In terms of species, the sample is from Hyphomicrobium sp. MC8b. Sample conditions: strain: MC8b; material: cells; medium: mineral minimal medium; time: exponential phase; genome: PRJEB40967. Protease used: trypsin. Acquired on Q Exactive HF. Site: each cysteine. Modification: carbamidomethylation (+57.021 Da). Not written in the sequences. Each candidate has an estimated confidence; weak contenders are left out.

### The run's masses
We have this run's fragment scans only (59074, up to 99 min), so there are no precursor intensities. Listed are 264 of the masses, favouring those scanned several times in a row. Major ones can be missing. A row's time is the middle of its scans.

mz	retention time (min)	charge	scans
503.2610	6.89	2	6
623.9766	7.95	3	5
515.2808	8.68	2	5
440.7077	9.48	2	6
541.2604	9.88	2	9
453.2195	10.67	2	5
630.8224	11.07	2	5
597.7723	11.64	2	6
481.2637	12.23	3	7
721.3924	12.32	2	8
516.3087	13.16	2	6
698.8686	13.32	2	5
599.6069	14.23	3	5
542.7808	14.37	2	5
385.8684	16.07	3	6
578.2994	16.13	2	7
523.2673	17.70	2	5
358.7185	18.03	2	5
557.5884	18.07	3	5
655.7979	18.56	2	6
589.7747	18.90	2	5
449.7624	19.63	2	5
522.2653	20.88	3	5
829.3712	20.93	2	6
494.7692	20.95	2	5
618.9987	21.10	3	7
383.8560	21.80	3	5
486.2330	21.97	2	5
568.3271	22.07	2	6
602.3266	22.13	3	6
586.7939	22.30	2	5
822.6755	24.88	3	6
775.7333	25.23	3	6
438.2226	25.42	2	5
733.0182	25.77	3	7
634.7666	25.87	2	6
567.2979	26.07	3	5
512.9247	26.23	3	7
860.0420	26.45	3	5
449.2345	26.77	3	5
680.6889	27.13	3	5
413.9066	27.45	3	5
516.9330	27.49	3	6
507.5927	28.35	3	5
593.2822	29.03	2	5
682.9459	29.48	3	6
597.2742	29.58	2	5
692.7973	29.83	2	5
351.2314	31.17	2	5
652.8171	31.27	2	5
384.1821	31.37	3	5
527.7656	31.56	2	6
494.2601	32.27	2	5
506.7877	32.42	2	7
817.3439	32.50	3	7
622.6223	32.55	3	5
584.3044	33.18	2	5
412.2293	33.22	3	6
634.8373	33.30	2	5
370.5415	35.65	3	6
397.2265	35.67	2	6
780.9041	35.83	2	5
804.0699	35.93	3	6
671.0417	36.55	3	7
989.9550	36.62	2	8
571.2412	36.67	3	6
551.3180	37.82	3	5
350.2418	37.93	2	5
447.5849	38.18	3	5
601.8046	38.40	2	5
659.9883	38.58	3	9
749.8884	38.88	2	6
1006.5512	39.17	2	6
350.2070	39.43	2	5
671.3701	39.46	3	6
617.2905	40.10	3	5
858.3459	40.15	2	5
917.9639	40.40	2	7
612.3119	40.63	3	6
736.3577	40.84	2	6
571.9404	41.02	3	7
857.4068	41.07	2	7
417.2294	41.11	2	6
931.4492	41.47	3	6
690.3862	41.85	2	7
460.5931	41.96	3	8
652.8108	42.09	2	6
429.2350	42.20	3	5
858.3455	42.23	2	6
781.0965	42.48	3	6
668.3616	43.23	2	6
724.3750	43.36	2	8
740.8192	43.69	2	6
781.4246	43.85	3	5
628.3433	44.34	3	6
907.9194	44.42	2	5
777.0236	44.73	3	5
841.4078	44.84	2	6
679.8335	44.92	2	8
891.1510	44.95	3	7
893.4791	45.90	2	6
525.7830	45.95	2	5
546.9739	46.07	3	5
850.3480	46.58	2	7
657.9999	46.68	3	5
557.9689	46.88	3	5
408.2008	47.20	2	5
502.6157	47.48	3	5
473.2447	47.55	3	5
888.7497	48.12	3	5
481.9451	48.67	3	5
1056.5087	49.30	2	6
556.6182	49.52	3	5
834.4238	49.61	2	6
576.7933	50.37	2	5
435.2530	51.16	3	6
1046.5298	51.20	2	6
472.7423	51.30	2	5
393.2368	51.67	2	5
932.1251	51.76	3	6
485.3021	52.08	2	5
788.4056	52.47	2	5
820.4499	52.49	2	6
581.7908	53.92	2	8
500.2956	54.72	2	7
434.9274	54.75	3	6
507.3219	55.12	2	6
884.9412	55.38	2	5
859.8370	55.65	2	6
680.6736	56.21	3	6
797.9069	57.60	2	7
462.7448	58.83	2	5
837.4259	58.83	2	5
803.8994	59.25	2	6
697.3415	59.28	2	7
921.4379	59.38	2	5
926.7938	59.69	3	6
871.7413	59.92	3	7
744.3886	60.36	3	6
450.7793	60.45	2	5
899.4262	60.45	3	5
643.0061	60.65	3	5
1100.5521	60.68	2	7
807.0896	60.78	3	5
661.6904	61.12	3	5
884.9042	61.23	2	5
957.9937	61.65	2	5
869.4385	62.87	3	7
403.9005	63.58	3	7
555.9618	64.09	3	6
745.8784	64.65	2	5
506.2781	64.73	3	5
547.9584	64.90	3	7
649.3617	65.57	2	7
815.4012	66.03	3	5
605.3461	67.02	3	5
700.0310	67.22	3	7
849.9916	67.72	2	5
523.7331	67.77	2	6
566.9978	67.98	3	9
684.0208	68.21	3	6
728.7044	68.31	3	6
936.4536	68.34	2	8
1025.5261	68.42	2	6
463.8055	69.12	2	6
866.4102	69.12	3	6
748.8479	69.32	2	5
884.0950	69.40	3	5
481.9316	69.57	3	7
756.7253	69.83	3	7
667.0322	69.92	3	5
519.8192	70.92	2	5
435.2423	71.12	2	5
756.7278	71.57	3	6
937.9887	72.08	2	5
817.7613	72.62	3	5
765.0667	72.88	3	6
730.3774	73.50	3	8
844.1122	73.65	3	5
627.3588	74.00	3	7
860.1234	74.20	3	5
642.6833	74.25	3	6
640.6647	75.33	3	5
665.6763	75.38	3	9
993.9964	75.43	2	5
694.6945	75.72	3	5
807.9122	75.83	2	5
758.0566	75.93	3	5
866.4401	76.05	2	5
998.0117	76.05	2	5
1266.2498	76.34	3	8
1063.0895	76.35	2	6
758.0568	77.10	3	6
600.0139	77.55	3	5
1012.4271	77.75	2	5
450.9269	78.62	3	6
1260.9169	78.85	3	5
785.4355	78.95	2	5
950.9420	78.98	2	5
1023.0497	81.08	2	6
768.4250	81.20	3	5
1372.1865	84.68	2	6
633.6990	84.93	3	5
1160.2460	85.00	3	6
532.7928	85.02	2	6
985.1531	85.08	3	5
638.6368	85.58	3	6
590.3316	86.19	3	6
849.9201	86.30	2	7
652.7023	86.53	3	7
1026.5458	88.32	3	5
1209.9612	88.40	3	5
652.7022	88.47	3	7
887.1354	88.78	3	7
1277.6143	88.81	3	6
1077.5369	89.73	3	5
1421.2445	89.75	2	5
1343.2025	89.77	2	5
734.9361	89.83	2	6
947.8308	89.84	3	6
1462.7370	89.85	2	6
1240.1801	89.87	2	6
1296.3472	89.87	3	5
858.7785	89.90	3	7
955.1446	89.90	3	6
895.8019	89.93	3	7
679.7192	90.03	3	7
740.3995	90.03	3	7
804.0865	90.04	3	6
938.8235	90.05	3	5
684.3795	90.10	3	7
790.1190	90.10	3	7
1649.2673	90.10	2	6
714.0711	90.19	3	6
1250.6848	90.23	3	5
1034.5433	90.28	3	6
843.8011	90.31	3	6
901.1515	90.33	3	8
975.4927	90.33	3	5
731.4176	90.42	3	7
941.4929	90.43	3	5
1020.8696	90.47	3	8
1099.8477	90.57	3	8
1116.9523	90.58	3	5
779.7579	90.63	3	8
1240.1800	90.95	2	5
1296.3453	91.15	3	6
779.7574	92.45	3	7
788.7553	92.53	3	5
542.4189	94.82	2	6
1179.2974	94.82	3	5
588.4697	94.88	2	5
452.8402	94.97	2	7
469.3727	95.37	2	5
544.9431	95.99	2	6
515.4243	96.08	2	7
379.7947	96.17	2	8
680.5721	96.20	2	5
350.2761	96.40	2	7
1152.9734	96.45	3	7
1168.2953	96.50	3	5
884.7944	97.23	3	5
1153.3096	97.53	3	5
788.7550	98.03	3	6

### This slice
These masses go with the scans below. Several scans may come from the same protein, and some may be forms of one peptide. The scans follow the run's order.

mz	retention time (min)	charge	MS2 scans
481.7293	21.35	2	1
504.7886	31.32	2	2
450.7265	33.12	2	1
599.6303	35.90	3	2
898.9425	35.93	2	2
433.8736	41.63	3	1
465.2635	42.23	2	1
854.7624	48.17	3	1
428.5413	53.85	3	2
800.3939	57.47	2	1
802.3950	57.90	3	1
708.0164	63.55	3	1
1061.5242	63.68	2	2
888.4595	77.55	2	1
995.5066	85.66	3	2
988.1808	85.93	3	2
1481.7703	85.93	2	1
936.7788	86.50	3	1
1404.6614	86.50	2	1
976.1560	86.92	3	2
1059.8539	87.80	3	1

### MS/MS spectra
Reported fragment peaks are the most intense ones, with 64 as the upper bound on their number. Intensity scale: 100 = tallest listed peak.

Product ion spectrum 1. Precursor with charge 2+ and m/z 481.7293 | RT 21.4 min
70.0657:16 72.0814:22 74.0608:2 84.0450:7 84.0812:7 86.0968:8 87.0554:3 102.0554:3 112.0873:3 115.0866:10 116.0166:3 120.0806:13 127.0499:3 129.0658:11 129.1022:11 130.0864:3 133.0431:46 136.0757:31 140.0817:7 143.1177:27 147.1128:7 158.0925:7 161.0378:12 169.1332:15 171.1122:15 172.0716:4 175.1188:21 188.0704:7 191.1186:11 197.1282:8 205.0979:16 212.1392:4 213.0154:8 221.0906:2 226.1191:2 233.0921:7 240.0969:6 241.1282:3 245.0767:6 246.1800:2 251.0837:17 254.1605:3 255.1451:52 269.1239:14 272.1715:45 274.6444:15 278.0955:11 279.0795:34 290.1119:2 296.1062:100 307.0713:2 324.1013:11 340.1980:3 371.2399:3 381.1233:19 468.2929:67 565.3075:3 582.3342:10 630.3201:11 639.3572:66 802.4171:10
Call: CYGNPVPR
Confidence in the match: 99%
Assignments: imm. P 70.07; imm. V 72.08; imm. N 87.06; imm. R-NH3 112.09; a1 133.04; imm. Y 136.08; y1-NH3 158.09; int PV-CO 169.13; int GN 172.07; y1 175.12; int PV 197.13; int YG 221.09; y2-H2O 254.16; y2-NH3 255.15; int GNP 269.12; y2 272.17; a2 296.11; b2 324.10; y3 371.24; b3 381.12; y4 468.29; y5-NH3 565.31; y5 582.33; y6 639.36; y7 802.42

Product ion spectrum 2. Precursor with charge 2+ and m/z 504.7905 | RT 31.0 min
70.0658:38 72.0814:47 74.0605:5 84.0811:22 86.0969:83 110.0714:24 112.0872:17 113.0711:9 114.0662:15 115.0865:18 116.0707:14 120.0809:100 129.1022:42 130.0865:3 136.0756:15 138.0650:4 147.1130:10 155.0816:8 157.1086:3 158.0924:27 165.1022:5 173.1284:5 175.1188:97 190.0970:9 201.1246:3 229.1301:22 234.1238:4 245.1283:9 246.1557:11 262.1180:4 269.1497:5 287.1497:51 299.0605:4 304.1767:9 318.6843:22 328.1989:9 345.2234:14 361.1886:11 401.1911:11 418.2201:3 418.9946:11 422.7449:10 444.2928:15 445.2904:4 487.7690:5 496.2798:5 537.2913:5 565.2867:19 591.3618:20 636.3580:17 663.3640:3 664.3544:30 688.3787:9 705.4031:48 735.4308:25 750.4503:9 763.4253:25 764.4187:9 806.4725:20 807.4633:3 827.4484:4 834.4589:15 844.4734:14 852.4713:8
Call: FRNFVVAR
Confidence in the match: 99%
Assignments: imm. V 72.08; imm. R-NH3 112.09; imm. F 120.08; y1-H2O 157.11; y1-NH3 158.09; y1 175.12; y2-NH3 229.13; int NF-CO 234.12; y2 246.16; int NF 262.12; b2-NH3 287.15; b2 304.18; y3-NH3 328.20; y3 345.22; int NFV 361.19; b3-NH3 401.19; b3 418.22; y7-NH3^2 422.74; y4 444.29; precursor-NH3^2 496.28; a4 537.29; b4 565.29; y5 591.36; a5 636.36; b5 664.35; y6-NH3 688.38; y6 705.40; a6 735.43; b6 763.43; b7 834.46; y7-NH3 844.47

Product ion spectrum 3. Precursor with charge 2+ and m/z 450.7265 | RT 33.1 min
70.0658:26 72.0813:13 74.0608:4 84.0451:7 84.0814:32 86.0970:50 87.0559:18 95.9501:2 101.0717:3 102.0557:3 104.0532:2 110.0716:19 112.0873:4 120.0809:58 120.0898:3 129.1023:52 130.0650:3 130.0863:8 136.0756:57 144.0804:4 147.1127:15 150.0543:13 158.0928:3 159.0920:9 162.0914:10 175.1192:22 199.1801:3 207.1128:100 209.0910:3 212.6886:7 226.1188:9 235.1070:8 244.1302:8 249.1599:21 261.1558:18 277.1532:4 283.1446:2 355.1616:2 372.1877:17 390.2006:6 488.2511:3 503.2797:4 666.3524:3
Call: SFYIENK
Confidence in the match: 90%
Assignments: imm. E-H2O 84.05; imm. K-NH3 84.08; imm. L/I 86.10; imm. N 87.06; imm. E 102.06; imm. F 120.08; y1-H2O 129.10; y1-NH3 130.09; imm. Y 136.08; y1 147.11; a2 207.11; b2 235.11; y2-NH3 244.13; int YI-CO 249.16; y2 261.16; int YI 277.15; y3-H2O 372.19; y3 390.20; y4 503.28; y5 666.35

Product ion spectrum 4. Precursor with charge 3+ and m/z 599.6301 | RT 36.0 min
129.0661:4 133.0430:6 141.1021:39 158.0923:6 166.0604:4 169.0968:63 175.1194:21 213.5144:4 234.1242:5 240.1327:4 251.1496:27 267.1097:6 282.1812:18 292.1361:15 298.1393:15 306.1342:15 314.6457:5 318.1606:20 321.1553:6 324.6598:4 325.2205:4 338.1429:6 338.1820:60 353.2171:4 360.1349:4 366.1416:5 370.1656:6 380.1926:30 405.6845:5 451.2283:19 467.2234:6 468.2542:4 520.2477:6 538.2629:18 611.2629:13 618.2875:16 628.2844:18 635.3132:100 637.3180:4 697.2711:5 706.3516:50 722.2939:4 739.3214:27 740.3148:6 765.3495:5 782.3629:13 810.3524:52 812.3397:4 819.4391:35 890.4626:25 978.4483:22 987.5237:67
Call: IHEACQAPALAPAEYR
Confidence in the match: 99%
Assignments: imm. C(cam) 133.04; int AP-CO 141.10; y1-NH3 158.09; int AP 169.10; y1 175.12; int APA 240.13; b2 251.15; int HE 267.11; int PAL 282.18; int PAE 298.14; b5^2 306.13; y5^2 318.16; y2-NH3 321.16; int HEA 338.14; y2 338.18; int APAL 353.22; int ACQ 360.13; b6^2 370.17; b3 380.19; b7^2 405.68; b4 451.23; y3 467.22; y4-H2O 520.25; y4 538.26; b5 611.26; y5-NH3 618.29; y5 635.31; y6 706.35; b6-NH3 722.29; b6 739.32; y14-NH3^2 765.35; a7 782.36; b7 810.35; y7 819.44; y8 890.46; b9 978.45; y9 987.52

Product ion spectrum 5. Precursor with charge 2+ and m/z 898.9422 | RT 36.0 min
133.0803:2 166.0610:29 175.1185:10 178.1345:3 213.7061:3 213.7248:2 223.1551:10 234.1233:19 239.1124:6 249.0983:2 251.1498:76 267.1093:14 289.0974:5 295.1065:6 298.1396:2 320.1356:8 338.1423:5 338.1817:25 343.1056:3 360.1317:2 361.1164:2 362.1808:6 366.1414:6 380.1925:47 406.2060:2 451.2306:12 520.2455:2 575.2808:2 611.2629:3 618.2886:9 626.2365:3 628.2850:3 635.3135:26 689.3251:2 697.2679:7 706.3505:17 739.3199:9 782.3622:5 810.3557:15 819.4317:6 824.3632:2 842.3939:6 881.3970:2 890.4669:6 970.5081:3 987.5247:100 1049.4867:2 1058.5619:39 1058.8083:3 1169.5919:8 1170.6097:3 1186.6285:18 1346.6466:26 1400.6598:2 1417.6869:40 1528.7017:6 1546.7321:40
Same neutral mass as scan 4, in a different charge state and at about the same time. The peaks in common include that scan's b7, y1, y2, y5, y6, y7, y8 and y9.
Call: IHEACQAPALAPAEYR
Confidence in the match: 99%
Assignments: y1 175.12; a2 223.16; int HE-CO 239.11; int HE-H2O 249.10; b2 251.15; int HE 267.11; int CQ 289.10; int PAE 298.14; int HEA-H2O 320.14; int HEA 338.14; y2 338.18; int EAC-H2O 343.11; int ACQ 360.13; int EAC 361.12; b3-H2O 362.18; b3 380.19; b4 451.23; y4-H2O 520.25; b5 611.26; y5-NH3 618.29; y5 635.31; y6-NH3 689.33; y6 706.35; b6 739.32; a7 782.36; b7 810.36; y7 819.43; y15^2 842.39; y8 890.47; y9 987.52; y10 1058.56; y11-NH3 1169.59; y11 1186.63; y12 1346.65; y13-NH3 1400.66; y13 1417.69; y14 1546.73

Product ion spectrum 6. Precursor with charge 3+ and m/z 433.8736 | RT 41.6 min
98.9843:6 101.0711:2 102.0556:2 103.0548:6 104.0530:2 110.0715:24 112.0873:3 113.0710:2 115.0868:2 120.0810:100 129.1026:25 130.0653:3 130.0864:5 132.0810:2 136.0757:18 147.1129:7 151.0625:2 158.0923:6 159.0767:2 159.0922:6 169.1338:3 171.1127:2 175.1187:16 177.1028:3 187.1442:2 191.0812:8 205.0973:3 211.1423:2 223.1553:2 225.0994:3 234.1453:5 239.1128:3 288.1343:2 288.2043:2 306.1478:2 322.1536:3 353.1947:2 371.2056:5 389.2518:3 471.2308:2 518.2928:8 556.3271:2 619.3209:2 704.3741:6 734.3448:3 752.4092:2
Call: FGTM[Oxidation]LDFTHSK
Confidence in the match: 99%
Assignments: imm. M 104.05; imm. H 110.07; imm. F 120.08; y1-H2O 129.10; y1-NH3 130.09; y1 147.11; int GT 159.08; a2 177.10; b2 205.10; int HS 225.10; y2 234.15; int TH 239.11; b3-H2O 288.13; b3 306.15; y3-H2O 353.19; y3 371.21; y5 619.32; y6 734.34

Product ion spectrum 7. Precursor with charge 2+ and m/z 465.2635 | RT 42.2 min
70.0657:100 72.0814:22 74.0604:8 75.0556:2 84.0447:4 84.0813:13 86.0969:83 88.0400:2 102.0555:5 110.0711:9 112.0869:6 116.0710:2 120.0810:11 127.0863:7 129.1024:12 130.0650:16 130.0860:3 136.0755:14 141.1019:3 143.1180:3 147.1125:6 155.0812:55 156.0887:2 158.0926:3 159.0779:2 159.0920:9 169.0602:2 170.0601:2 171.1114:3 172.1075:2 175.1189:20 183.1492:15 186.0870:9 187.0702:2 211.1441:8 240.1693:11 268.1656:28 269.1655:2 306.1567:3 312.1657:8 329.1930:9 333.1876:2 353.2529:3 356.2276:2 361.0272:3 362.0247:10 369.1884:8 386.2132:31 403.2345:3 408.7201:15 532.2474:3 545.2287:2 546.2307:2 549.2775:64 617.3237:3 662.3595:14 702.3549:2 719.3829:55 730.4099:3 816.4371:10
Call: LPGIYGPGR
Confidence in the match: 99%
Assignments: imm. P 70.07; imm. L/I 86.10; imm. R-NH3 112.09; int PG-CO 127.09; imm. Y 136.08; int GI-CO 143.12; int PG 155.08; y1-NH3 158.09; int GI 171.11; y1 175.12; a2 183.15; b2 211.14; a3 240.17; b3 268.17; y3-NH3 312.17; y3 329.19; y4-NH3 369.19; y4 386.21; y8^2 408.72; y5-NH3 532.25; y5 549.28; y6 662.36; y7-NH3 702.35; y7 719.38; y8 816.44

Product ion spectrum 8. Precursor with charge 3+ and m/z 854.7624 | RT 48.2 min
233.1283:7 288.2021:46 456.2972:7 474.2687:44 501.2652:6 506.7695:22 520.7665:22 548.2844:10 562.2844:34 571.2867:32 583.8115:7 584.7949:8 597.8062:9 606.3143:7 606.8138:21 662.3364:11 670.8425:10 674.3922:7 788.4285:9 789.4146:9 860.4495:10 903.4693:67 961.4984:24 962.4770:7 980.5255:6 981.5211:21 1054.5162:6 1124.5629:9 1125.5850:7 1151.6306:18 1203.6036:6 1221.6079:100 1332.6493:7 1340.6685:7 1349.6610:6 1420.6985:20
Call: RTVVFANDHTAQPYTAISDGEIR isolated at M+1
Confidence in the match: 99%
Assignments: y2 288.20; b4 456.30; y4 474.27; b9^2 520.77; b10-H2O^2 562.28; b10^2 571.29; b11-H2O^2 597.81; b11^2 606.81; b12-NH3^2 662.34; b12^2 670.84; b6 674.39; b7 788.43; y7 789.41; y8 860.45; b8 903.47; y9 961.50; y10 1124.56; y11-H2O 1203.60; y11 1221.61; y12-NH3 1332.65; b12 1340.67; y12 1349.66; y13 1420.70

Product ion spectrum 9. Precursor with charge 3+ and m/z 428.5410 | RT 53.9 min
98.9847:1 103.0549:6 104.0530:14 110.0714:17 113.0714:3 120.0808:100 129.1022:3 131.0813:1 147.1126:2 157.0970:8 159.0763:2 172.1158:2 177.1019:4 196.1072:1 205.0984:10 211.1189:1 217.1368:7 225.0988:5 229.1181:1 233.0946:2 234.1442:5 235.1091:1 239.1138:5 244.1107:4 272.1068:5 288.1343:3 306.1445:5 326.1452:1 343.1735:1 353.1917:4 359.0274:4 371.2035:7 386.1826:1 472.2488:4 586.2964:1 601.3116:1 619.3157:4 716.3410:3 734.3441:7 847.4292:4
Against scan 6, the neutral mass is about 16.00 Da lighter. Recurring here: scan 6's b2, b3, y1, y2, y3, y5 and y6.
Call: FGTMLDFTHSK
Confidence in the match: 99%
Assignments: imm. M 104.05; imm. H 110.07; imm. F 120.08; y1-H2O 129.10; int GT-CO 131.08; y1 147.11; int GT 159.08; a2 177.10; b2 205.10; int TH-CO 211.12; int HS 225.10; int LD 229.12; int TM 233.09; y2 234.14; int TH 239.11; b3-H2O 288.13; b3 306.14; int THS 326.15; y3-H2O 353.19; y3 371.20; int FTH 386.18; y4 472.25; y5-H2O 601.31; y5 619.32; y6-H2O 716.34; y6 734.34; y7 847.43

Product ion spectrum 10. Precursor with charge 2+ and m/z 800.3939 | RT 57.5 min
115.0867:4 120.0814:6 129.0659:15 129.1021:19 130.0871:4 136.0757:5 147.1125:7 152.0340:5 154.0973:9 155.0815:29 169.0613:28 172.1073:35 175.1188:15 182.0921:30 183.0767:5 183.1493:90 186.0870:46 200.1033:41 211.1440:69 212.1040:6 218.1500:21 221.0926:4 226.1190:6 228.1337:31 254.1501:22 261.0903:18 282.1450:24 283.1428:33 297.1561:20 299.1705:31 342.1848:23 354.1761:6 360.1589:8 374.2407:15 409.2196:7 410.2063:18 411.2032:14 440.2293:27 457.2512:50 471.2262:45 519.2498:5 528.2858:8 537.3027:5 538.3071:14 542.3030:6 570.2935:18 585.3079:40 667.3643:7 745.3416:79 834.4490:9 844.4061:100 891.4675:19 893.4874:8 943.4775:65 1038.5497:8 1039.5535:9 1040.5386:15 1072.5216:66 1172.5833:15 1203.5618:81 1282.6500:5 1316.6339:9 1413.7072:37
Call: GQPLMEVVCGAPNAR isolated at M+1
Confidence in the match: 99%
Assignments: int GA 129.07; b2-NH3 169.06; y1 175.12; int PL-CO 183.15; b2 186.09; int PL 211.14; int PN 212.10; int QP 226.12; int ME 261.09; b3 283.14; int PLM 342.18; int APNA 354.18; int MEV 360.16; y4-NH3 440.23; y4 457.25; int PLME 471.23; y5 528.29; int PLMEV 570.29; y6 585.31; y7 745.34; y8 844.41; y9 943.48; y10 1072.52; y11 1203.56; y12 1316.63; y13 1413.71

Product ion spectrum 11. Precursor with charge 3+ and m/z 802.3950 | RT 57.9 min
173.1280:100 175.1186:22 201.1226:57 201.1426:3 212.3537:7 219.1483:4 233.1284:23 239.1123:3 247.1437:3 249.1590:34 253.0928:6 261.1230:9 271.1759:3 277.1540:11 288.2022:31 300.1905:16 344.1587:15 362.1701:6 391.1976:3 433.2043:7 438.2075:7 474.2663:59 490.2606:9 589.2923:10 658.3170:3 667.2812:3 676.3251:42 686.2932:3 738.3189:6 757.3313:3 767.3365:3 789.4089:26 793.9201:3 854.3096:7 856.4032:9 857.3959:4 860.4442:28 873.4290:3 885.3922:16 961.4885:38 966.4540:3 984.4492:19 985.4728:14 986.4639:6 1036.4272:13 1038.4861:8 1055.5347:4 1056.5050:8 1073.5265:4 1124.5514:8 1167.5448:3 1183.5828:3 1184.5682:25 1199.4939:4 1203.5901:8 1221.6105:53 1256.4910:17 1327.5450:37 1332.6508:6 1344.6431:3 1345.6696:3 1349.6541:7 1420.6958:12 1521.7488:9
Call: TVVFANDHTAQPYTAISDGEIR
Confidence in the match: 99%
Assignments: a2 173.13; y1 175.12; b2 201.12; int VF-CO 219.15; int PY-CO 233.13; int HT 239.11; int VF 247.14; int DH 253.09; int PY 261.12; y2-NH3 271.18; y2 288.20; b3 300.19; int PYT-H2O 344.16; int PYT 362.17; int PYTA 433.20; int HTAQ 438.21; y4 474.27; y5 589.29; y6-H2O 658.32; y6 676.33; y7 789.41; y8 860.44; y9 961.49; b18^2 966.45; b9 985.47; b19-NH3^2 986.46; b10-H2O 1038.49; b10 1056.51; y10 1124.55; b11-NH3 1167.54; b11 1184.57; y11-H2O 1203.59; y11 1221.61; y12-NH3 1332.65; y12 1349.65; y13 1420.70; y14 1521.75

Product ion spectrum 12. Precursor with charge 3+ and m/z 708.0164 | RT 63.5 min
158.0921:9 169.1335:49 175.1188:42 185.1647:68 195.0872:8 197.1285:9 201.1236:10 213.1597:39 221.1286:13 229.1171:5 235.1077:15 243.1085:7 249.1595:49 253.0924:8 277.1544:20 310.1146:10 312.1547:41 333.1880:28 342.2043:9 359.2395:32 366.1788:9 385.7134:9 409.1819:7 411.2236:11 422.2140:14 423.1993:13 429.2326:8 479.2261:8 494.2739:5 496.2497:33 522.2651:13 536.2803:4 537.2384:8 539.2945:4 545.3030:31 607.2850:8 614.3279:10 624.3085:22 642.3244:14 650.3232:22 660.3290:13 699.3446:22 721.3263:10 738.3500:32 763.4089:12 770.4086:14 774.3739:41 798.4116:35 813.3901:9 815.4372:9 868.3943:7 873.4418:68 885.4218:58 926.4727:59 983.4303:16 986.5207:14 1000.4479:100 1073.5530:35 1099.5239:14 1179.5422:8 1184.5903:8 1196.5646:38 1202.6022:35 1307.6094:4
Call: YLLDHGVQPVDFNQYGTR
Confidence in the match: 99%
Assignments: y1-NH3 158.09; int PV-CO 169.13; y1 175.12; int HG 195.09; int PV 197.13; int LD-CO 201.12; int LD 229.12; int NQ 243.11; a2 249.16; int DH 253.09; b2 277.15; int DHG 310.11; int PVD 312.15; y3 333.19; int LLD 342.20; int LDH 366.18; int DHGV 409.18; int HGVQ 422.21; int LDHG 423.20; y4-NH3 479.23; y4 496.25; y5-NH3 607.29; a5 614.33; y5 624.31; b5 642.32; b6 699.34; y6-NH3 721.33; y6 738.35; b7 798.41; y7-NH3 868.39; y7 885.42; b8 926.47; y8 1000.45; y9 1099.52; y10-NH3 1179.54; y10 1196.56; y11-NH3 1307.61

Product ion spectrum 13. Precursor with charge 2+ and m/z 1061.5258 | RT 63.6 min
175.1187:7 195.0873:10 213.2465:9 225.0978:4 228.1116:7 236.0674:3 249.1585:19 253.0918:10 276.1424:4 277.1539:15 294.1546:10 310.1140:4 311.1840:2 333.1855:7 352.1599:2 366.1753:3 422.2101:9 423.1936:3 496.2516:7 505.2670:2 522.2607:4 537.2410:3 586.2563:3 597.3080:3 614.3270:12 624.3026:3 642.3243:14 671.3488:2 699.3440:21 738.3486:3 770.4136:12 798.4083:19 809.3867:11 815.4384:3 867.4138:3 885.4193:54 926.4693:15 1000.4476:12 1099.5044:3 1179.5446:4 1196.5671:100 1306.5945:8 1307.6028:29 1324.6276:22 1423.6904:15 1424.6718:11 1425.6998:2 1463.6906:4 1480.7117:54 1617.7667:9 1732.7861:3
The same neutral mass as scan 12, in a different charge state and at about the same time. Recurring here: that scan's y3, y4, y5, y6, y7, y8, y9 and y10.
Call: YLLDHGVQPVDFNQYGTR
Confidence in the match: 99%
Assignments: y1 175.12; int HG 195.09; int DH-CO 225.10; a2 249.16; int DH 253.09; b2 277.15; int HGV 294.15; int DHG 310.11; y3 333.19; int LDH 366.18; int HGVQ 422.21; int LDHG 423.19; y4 496.25; b4 505.27; a5 614.33; y5 624.30; b5 642.32; a6 671.35; b6 699.34; y6 738.35; a7 770.41; b7 798.41; y14^2 809.39; y7-H2O 867.41; y7 885.42; b8 926.47; y8 1000.45; y9 1099.50; y10-NH3 1179.54; y10 1196.57; y11-H2O 1306.59; y11-NH3 1307.60; y11 1324.63; y12 1423.69; y13-NH3 1463.69; y13 1480.71; y14 1617.77; y15 1732.79

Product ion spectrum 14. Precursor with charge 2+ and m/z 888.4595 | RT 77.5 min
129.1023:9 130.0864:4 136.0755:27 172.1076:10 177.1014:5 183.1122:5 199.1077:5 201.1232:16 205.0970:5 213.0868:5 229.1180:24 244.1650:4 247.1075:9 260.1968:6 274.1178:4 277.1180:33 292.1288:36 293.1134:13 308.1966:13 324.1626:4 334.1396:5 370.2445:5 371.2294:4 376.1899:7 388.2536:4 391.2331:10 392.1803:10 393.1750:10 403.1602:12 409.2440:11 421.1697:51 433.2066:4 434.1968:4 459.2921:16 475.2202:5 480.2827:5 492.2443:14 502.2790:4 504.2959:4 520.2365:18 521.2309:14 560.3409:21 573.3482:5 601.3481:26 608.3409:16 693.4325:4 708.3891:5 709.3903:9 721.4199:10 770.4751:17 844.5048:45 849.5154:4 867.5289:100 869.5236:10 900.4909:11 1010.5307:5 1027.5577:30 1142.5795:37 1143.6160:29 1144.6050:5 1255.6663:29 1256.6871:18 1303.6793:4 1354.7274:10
Call: SGFEVIDCPPLTAQLK isolated at M+1
Confidence in the match: 99%
Assignments: y1-H2O 129.10; y1-NH3 130.09; int GF-CO 177.10; int EV-CO 201.12; int GF 205.10; int EV 229.12; y2 260.20; b3-H2O 274.12; int FE 277.12; b3 292.13; int PPL 308.20; int GFE 334.14; y3-H2O 370.24; y3-NH3 371.23; y3 388.25; a4 393.18; b4-H2O 403.16; int PPLT 409.24; b4 421.17; int GFEV 433.21; y4 459.29; int PPLTA 480.28; a5 492.24; b5 520.24; y5 560.34; int PPLTAQ 608.34; y7 770.48; y8-H2O 849.52; y8 867.53; y9-NH3 1010.53; y9 1027.56; y10 1142.58; y11 1255.67; y12 1354.73

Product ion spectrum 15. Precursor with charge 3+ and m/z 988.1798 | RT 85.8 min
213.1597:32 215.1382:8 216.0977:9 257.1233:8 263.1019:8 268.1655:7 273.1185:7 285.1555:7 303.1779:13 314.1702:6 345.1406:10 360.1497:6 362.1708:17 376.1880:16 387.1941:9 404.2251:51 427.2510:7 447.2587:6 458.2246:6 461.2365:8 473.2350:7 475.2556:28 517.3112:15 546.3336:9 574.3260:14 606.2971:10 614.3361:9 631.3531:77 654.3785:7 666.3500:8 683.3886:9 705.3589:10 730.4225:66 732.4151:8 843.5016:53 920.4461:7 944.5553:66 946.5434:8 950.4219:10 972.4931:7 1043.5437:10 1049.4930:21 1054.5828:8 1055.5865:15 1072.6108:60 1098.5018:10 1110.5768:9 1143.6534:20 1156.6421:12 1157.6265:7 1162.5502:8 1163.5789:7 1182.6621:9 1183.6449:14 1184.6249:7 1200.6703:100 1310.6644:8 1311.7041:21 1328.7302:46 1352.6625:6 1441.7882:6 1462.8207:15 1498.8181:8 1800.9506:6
Call: VLFDVMSQEITSNGLQGAQTLVNITQR
Confidence in the match: 99%
Assignments: b2 213.16; int IT 215.14; int SQ 216.10; int QGA 257.12; int FD 263.10; int NGL 285.16; y2 303.18; int SQE 345.14; int TSNG 360.15; int FDV 362.17; int LFD 376.19; y3-NH3 387.19; y3 404.23; a4 447.26; int SQEI 458.22; b4 475.26; y4 517.31; b5 574.33; y5-NH3 614.34; y5 631.35; b6 705.36; y6 730.42; y7 843.50; b8 920.45; y8 944.56; b9 1049.49; y9-H2O 1054.58; y9-NH3 1055.59; y9 1072.61; y10 1143.65; y11-H2O 1182.66; y11-NH3 1183.64; y11 1200.67; y12-NH3 1311.70; y12 1328.73; y13 1441.79; y14 1498.82; y17 1800.95

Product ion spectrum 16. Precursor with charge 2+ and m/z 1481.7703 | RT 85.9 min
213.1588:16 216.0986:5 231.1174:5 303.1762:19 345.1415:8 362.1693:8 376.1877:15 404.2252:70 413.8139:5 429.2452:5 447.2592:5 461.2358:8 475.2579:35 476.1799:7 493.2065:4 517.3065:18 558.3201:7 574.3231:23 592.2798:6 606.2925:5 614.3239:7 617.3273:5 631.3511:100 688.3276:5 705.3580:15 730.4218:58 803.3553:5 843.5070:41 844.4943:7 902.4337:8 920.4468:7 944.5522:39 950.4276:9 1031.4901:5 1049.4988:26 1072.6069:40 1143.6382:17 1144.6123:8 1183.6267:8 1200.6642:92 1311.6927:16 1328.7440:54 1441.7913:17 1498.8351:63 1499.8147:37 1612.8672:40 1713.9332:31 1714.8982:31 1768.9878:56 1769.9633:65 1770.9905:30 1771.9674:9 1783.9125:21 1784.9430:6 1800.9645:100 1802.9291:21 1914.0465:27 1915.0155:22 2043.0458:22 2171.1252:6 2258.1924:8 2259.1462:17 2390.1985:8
The same neutral mass as scan 15, in a different charge state and at about the same time. Shared peaks include that scan's y8, y9, y10, y11, y12, y13, y14 and y17.
Call: VLFDVMSQEITSNGLQGAQTLVNITQR
Confidence in the match: 99%
Assignments: b2 213.16; int SQ 216.10; int VM 231.12; y2 303.18; int SQE 345.14; int FDV 362.17; int LFD 376.19; y3 404.23; a4 447.26; b4 475.26; int MSQE 476.18; y4 517.31; b5 574.32; y5-NH3 614.32; y5 631.35; b6 705.36; y6 730.42; y7 843.51; b8-H2O 902.43; b8 920.45; y8 944.55; b9-H2O 1031.49; b9 1049.50; y9 1072.61; y10 1143.64; y11-NH3 1183.63; y11 1200.66; y12-NH3 1311.69; y12 1328.74; y13 1441.79; y14 1498.84; y15 1612.87; y17-NH3 1783.91; y17 1800.96; y18 1914.05; y19 2043.05; y20 2171.13; y21 2258.19

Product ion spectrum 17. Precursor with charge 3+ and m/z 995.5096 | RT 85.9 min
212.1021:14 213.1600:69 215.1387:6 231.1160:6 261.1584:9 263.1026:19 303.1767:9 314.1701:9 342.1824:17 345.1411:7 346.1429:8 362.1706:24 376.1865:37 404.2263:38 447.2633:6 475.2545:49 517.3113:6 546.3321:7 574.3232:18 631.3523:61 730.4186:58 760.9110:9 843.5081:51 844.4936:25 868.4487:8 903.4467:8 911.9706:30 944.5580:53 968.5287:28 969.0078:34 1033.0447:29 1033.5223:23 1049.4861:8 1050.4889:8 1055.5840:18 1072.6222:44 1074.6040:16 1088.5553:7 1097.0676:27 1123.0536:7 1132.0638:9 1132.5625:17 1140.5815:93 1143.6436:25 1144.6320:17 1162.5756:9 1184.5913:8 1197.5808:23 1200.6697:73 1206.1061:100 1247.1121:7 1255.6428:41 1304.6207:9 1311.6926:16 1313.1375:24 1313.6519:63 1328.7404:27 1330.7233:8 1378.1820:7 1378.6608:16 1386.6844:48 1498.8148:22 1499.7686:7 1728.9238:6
Call: unassigned

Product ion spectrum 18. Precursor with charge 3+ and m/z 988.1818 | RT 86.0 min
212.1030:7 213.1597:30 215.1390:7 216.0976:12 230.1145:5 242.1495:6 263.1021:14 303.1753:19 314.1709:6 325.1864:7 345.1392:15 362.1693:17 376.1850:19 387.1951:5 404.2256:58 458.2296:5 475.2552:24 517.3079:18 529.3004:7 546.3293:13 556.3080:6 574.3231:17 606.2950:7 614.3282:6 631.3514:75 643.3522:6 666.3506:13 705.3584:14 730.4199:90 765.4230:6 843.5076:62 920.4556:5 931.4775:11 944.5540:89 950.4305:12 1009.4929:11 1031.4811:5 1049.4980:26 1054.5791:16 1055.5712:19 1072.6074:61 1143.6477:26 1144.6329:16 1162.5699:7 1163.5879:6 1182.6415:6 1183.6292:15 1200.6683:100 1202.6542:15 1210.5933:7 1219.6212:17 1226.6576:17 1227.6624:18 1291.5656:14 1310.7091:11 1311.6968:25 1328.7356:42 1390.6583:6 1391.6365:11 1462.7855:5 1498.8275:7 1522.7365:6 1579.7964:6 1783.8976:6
The same neutral mass as scan 16, in a different charge state and at about the same time. Shared peaks include that scan's y6, y7, y8, y9, y10, y11, y12 and y14.
Call: VLFDVMSQEITSNGLQGAQTLVNITQR
Confidence in the match: 99%
Assignments: int QT-H2O 212.10; b2 213.16; int IT 215.14; int SQ 216.10; int QT 230.11; int LQ 242.15; int FD 263.10; y2 303.18; int SQE 345.14; int FDV 362.17; int LFD 376.19; y3-NH3 387.20; y3 404.23; b4 475.26; y4 517.31; a5 546.33; b5-H2O 556.31; b5 574.32; y5-NH3 614.33; y5 631.35; b6 705.36; y6 730.42; y7 843.51; b8 920.46; y8 944.55; b9-H2O 1031.48; b9 1049.50; y9-NH3 1055.57; y9 1072.61; y10 1143.65; b10 1162.57; y11-NH3 1183.63; y11 1200.67; y12-H2O 1310.71; y12-NH3 1311.70; y12 1328.74; y14 1498.83

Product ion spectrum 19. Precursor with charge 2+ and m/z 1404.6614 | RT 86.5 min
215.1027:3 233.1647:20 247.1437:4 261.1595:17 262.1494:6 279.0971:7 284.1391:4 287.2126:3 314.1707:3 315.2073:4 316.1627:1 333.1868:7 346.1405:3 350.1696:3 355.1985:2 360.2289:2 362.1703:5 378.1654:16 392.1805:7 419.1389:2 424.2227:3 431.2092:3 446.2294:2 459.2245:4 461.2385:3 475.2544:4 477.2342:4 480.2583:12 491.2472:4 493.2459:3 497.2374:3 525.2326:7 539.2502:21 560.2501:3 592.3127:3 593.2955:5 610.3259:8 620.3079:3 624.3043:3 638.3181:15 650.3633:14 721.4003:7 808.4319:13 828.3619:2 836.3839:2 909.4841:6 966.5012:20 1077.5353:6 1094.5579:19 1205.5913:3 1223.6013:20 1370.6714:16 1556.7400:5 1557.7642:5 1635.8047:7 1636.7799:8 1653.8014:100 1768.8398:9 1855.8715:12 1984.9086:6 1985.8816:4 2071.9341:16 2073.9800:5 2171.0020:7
Call: FIYDVVSESDPWFEQGTSASLFAGR
Confidence in the match: 99%
Assignments: int DV 215.10; a2 233.16; b2 261.16; int YD 279.10; int PW 284.14; int DVV 314.17; int YDV 378.17; int IYD 392.18; int SESD 419.14; b3 424.22; int PWF 431.21; int YDVV 477.23; int IYDV 491.25; b4 539.25; int PWFE 560.25; a5 610.33; b5-H2O 620.31; b5 638.32; y6 650.36; y7 721.40; y8 808.43; y9 909.48; y10 966.50; y11-NH3 1077.54; y11 1094.56; y12-H2O 1205.59; y12 1223.60; y13 1370.67; y14 1556.74; y15-H2O 1635.80; y15-NH3 1636.78; y15 1653.80; y16 1768.84; y17 1855.87; y18 1984.91; y19 2071.93; y20 2171.00

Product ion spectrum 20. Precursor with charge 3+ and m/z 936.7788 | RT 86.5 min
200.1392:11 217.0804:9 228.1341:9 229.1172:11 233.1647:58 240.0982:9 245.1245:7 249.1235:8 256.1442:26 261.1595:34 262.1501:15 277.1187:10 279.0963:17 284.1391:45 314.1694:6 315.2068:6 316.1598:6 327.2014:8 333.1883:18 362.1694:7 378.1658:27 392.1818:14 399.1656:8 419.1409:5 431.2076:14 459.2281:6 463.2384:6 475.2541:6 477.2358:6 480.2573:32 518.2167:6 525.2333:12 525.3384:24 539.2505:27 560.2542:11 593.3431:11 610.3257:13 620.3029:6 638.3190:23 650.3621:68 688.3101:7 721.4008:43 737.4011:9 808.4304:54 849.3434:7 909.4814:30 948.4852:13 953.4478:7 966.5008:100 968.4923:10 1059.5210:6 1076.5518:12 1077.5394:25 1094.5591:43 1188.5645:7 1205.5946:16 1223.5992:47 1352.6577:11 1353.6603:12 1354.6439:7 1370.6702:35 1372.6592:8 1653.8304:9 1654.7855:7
The same neutral mass as scan 19, at another charge and at about the same time. Shared peaks include scan 19's y6, y7, y8, y9, y10, y11, y12 and y13.
Call: FIYDVVSESDPWFEQGTSASLFAGR
Confidence in the match: 99%
Assignments: int SE 217.08; a2 233.16; int FE-CO 249.12; int PW-CO 256.14; b2 261.16; int FE 277.12; int YD 279.10; int PW 284.14; int DVV 314.17; int YDV 378.17; int IYD 392.18; int DPW 399.17; int SESD 419.14; int PWF 431.21; int YDVV 477.24; b4 539.25; int PWFE 560.25; a5 610.33; b5-H2O 620.30; b5 638.32; y6 650.36; int PWFEQ 688.31; y7 721.40; y8 808.43; y9 909.48; y10-H2O 948.49; y10 966.50; y11-H2O 1076.55; y11-NH3 1077.54; y11 1094.56; y12-H2O 1205.59; y12 1223.60; y13-H2O 1352.66; y13-H2O+i 1353.66; y13 1370.67

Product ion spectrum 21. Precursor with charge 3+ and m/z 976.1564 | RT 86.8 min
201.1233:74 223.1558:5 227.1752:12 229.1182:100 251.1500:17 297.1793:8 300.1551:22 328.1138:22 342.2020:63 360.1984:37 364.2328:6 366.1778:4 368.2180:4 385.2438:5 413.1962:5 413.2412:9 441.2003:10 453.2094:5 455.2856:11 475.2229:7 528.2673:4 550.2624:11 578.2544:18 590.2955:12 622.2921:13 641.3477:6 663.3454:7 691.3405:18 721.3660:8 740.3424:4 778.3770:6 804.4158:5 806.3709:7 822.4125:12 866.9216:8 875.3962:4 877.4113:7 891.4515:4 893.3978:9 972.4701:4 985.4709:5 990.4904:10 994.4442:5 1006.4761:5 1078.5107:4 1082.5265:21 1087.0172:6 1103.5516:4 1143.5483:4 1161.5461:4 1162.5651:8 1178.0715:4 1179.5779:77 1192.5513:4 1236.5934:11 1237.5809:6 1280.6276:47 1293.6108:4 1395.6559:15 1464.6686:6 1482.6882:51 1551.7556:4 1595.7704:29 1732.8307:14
Call: DLLLADLPDDIHLSDTPPYTVFDANR
Confidence in the match: 99%
Assignments: a2 201.12; int IH-CO 223.16; int LL 227.18; b2 229.12; int IH 251.15; int LAD 300.16; int PDD 328.11; b3 342.20; y3 360.20; int IHL 364.23; int DIH 366.18; int LLAD 413.24; int DLPD 441.20; int HLSD 453.21; b4 455.29; y4 475.22; int PDDIH 578.25; y10^2 590.30; y5 622.29; b6 641.35; int PDDIHL 691.34; y6 721.37; y7 822.41; y15^2 866.92; y17-NH3^2 972.47; y8 985.47; y19-NH3^2 1078.51; y9 1082.53; y19^2 1087.02; b20^2 1103.55; y20^2 1143.55; y10-NH3 1162.57; y10 1179.58; y21-NH3^2 1192.55; y22^2 1236.59; y11 1280.63; y12 1395.66; y13-H2O 1464.67; y13 1482.69; y14 1595.77; y15 1732.83

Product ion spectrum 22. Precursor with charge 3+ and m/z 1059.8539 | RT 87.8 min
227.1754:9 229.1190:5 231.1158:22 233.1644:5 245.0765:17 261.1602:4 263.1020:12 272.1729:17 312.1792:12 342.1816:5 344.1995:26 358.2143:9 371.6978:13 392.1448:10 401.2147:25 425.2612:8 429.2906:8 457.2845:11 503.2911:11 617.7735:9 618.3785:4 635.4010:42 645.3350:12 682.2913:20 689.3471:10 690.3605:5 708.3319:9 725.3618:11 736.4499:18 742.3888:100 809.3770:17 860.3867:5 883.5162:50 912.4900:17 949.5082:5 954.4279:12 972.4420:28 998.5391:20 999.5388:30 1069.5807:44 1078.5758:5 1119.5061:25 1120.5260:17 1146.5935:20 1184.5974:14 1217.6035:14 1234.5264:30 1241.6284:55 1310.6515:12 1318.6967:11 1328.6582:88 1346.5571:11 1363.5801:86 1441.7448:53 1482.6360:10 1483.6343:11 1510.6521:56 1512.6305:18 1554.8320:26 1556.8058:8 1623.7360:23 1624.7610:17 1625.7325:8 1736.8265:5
Call: DILNHDTYFDEFIILSGDADFTPLLHR
Confidence in the match: 99%
Assignments: int IL 227.18; b2 229.12; int DE 245.08; y4-NH3^2 261.16; int FD 263.10; y2 312.18; int FDE 392.14; y3 425.26; b10^2 617.77; y5-NH3 618.38; y5 635.40; b11^2 682.29; b6 708.33; y6 736.45; b7 809.38; y7 883.52; b8-H2O 954.43; b8 972.44; y8 998.54; y9 1069.58; b9 1119.51; y10 1184.60; b10 1234.53; y11 1241.63; y12-H2O 1310.65; y12 1328.66; b11-NH3 1346.56; b11 1363.58; y13 1441.74; b12 1510.65; y14 1554.83; b13 1623.74; b14 1736.83

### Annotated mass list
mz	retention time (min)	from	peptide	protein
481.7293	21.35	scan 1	CYGNPVPR	NYN domain-containing protein (A0A1I7NQB1)
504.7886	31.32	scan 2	FRNFVVAR	NYN domain-containing protein (A0A1I7NQB1)
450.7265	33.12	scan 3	SFYIENK	Nucleoside-diphosphate-sugar epimerase (A0A1I7MUA3)
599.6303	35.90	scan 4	IHEACQAPALAPAEYR	a variant or close relative of NYN domain-containing protein (A0A1I7NQB1)
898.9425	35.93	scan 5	IHEACQAPALAPAEYR	a variant or close relative of NYN domain-containing protein (A0A1I7NQB1)
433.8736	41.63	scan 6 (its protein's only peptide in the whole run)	FGTM[Oxidation]LDFTHSK	Lipid A oxidase (N0AZZ7) (rests on one peptide)
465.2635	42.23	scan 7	LPGIYGPGR	Nucleoside-diphosphate-sugar epimerase (A0A1I7MUA3)
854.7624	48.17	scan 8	RTVVFANDHTAQPYTAISDGEIR isolated at M+1	NYN domain-containing protein (A0A1I7NQB1)
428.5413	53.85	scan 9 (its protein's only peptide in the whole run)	FGTMLDFTHSK	Lipid A oxidase (N0AZZ7) (rests on one peptide)
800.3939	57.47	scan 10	GQPLMEVVCGAPNAR isolated at M+1	-
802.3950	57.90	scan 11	TVVFANDHTAQPYTAISDGEIR	NYN domain-containing protein (A0A1I7NQB1)
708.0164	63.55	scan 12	YLLDHGVQPVDFNQYGTR	-
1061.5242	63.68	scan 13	YLLDHGVQPVDFNQYGTR	-
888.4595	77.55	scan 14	SGFEVIDCPPLTAQLK isolated at M+1	NYN domain-containing protein (A0A1I7NQB1)
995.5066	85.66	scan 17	not assigned	-
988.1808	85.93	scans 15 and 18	VLFDVMSQEITSNGLQGAQTLVNITQR	NYN domain-containing protein (A0A1I7NQB1)
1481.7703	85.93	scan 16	VLFDVMSQEITSNGLQGAQTLVNITQR	NYN domain-containing protein (A0A1I7NQB1)
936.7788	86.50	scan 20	FIYDVVSESDPWFEQGTSASLFAGR	NYN domain-containing protein (A0A1I7NQB1)
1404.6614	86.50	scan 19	FIYDVVSESDPWFEQGTSASLFAGR	NYN domain-containing protein (A0A1I7NQB1)
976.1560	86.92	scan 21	DLLLADLPDDIHLSDTPPYTVFDANR	a variant or close relative of NYN domain-containing protein (A0A1I7NQB1)
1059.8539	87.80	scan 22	DILNHDTYFDEFIILSGDADFTPLLHR	NYN domain-containing protein (A0A1I7NQB1)

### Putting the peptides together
- Scans 1, 2, 4, 5, 8, 11, 14, 15, 16, 18, 19, 20, 21 and 22: 10 peptides of NYN domain-containing protein (SAMN04488557_2760, A0A1I7NQB1, Hyphomicrobium facile) or of its close relatives.
- Scans 3 and 7: 2 peptides of Nucleoside-diphosphate-sugar epimerase (SAMN04488557_0269, A0A1I7MUA3, Hyphomicrobium facile). These scans cover residues 155-163 and 251-257 of its 287 residues.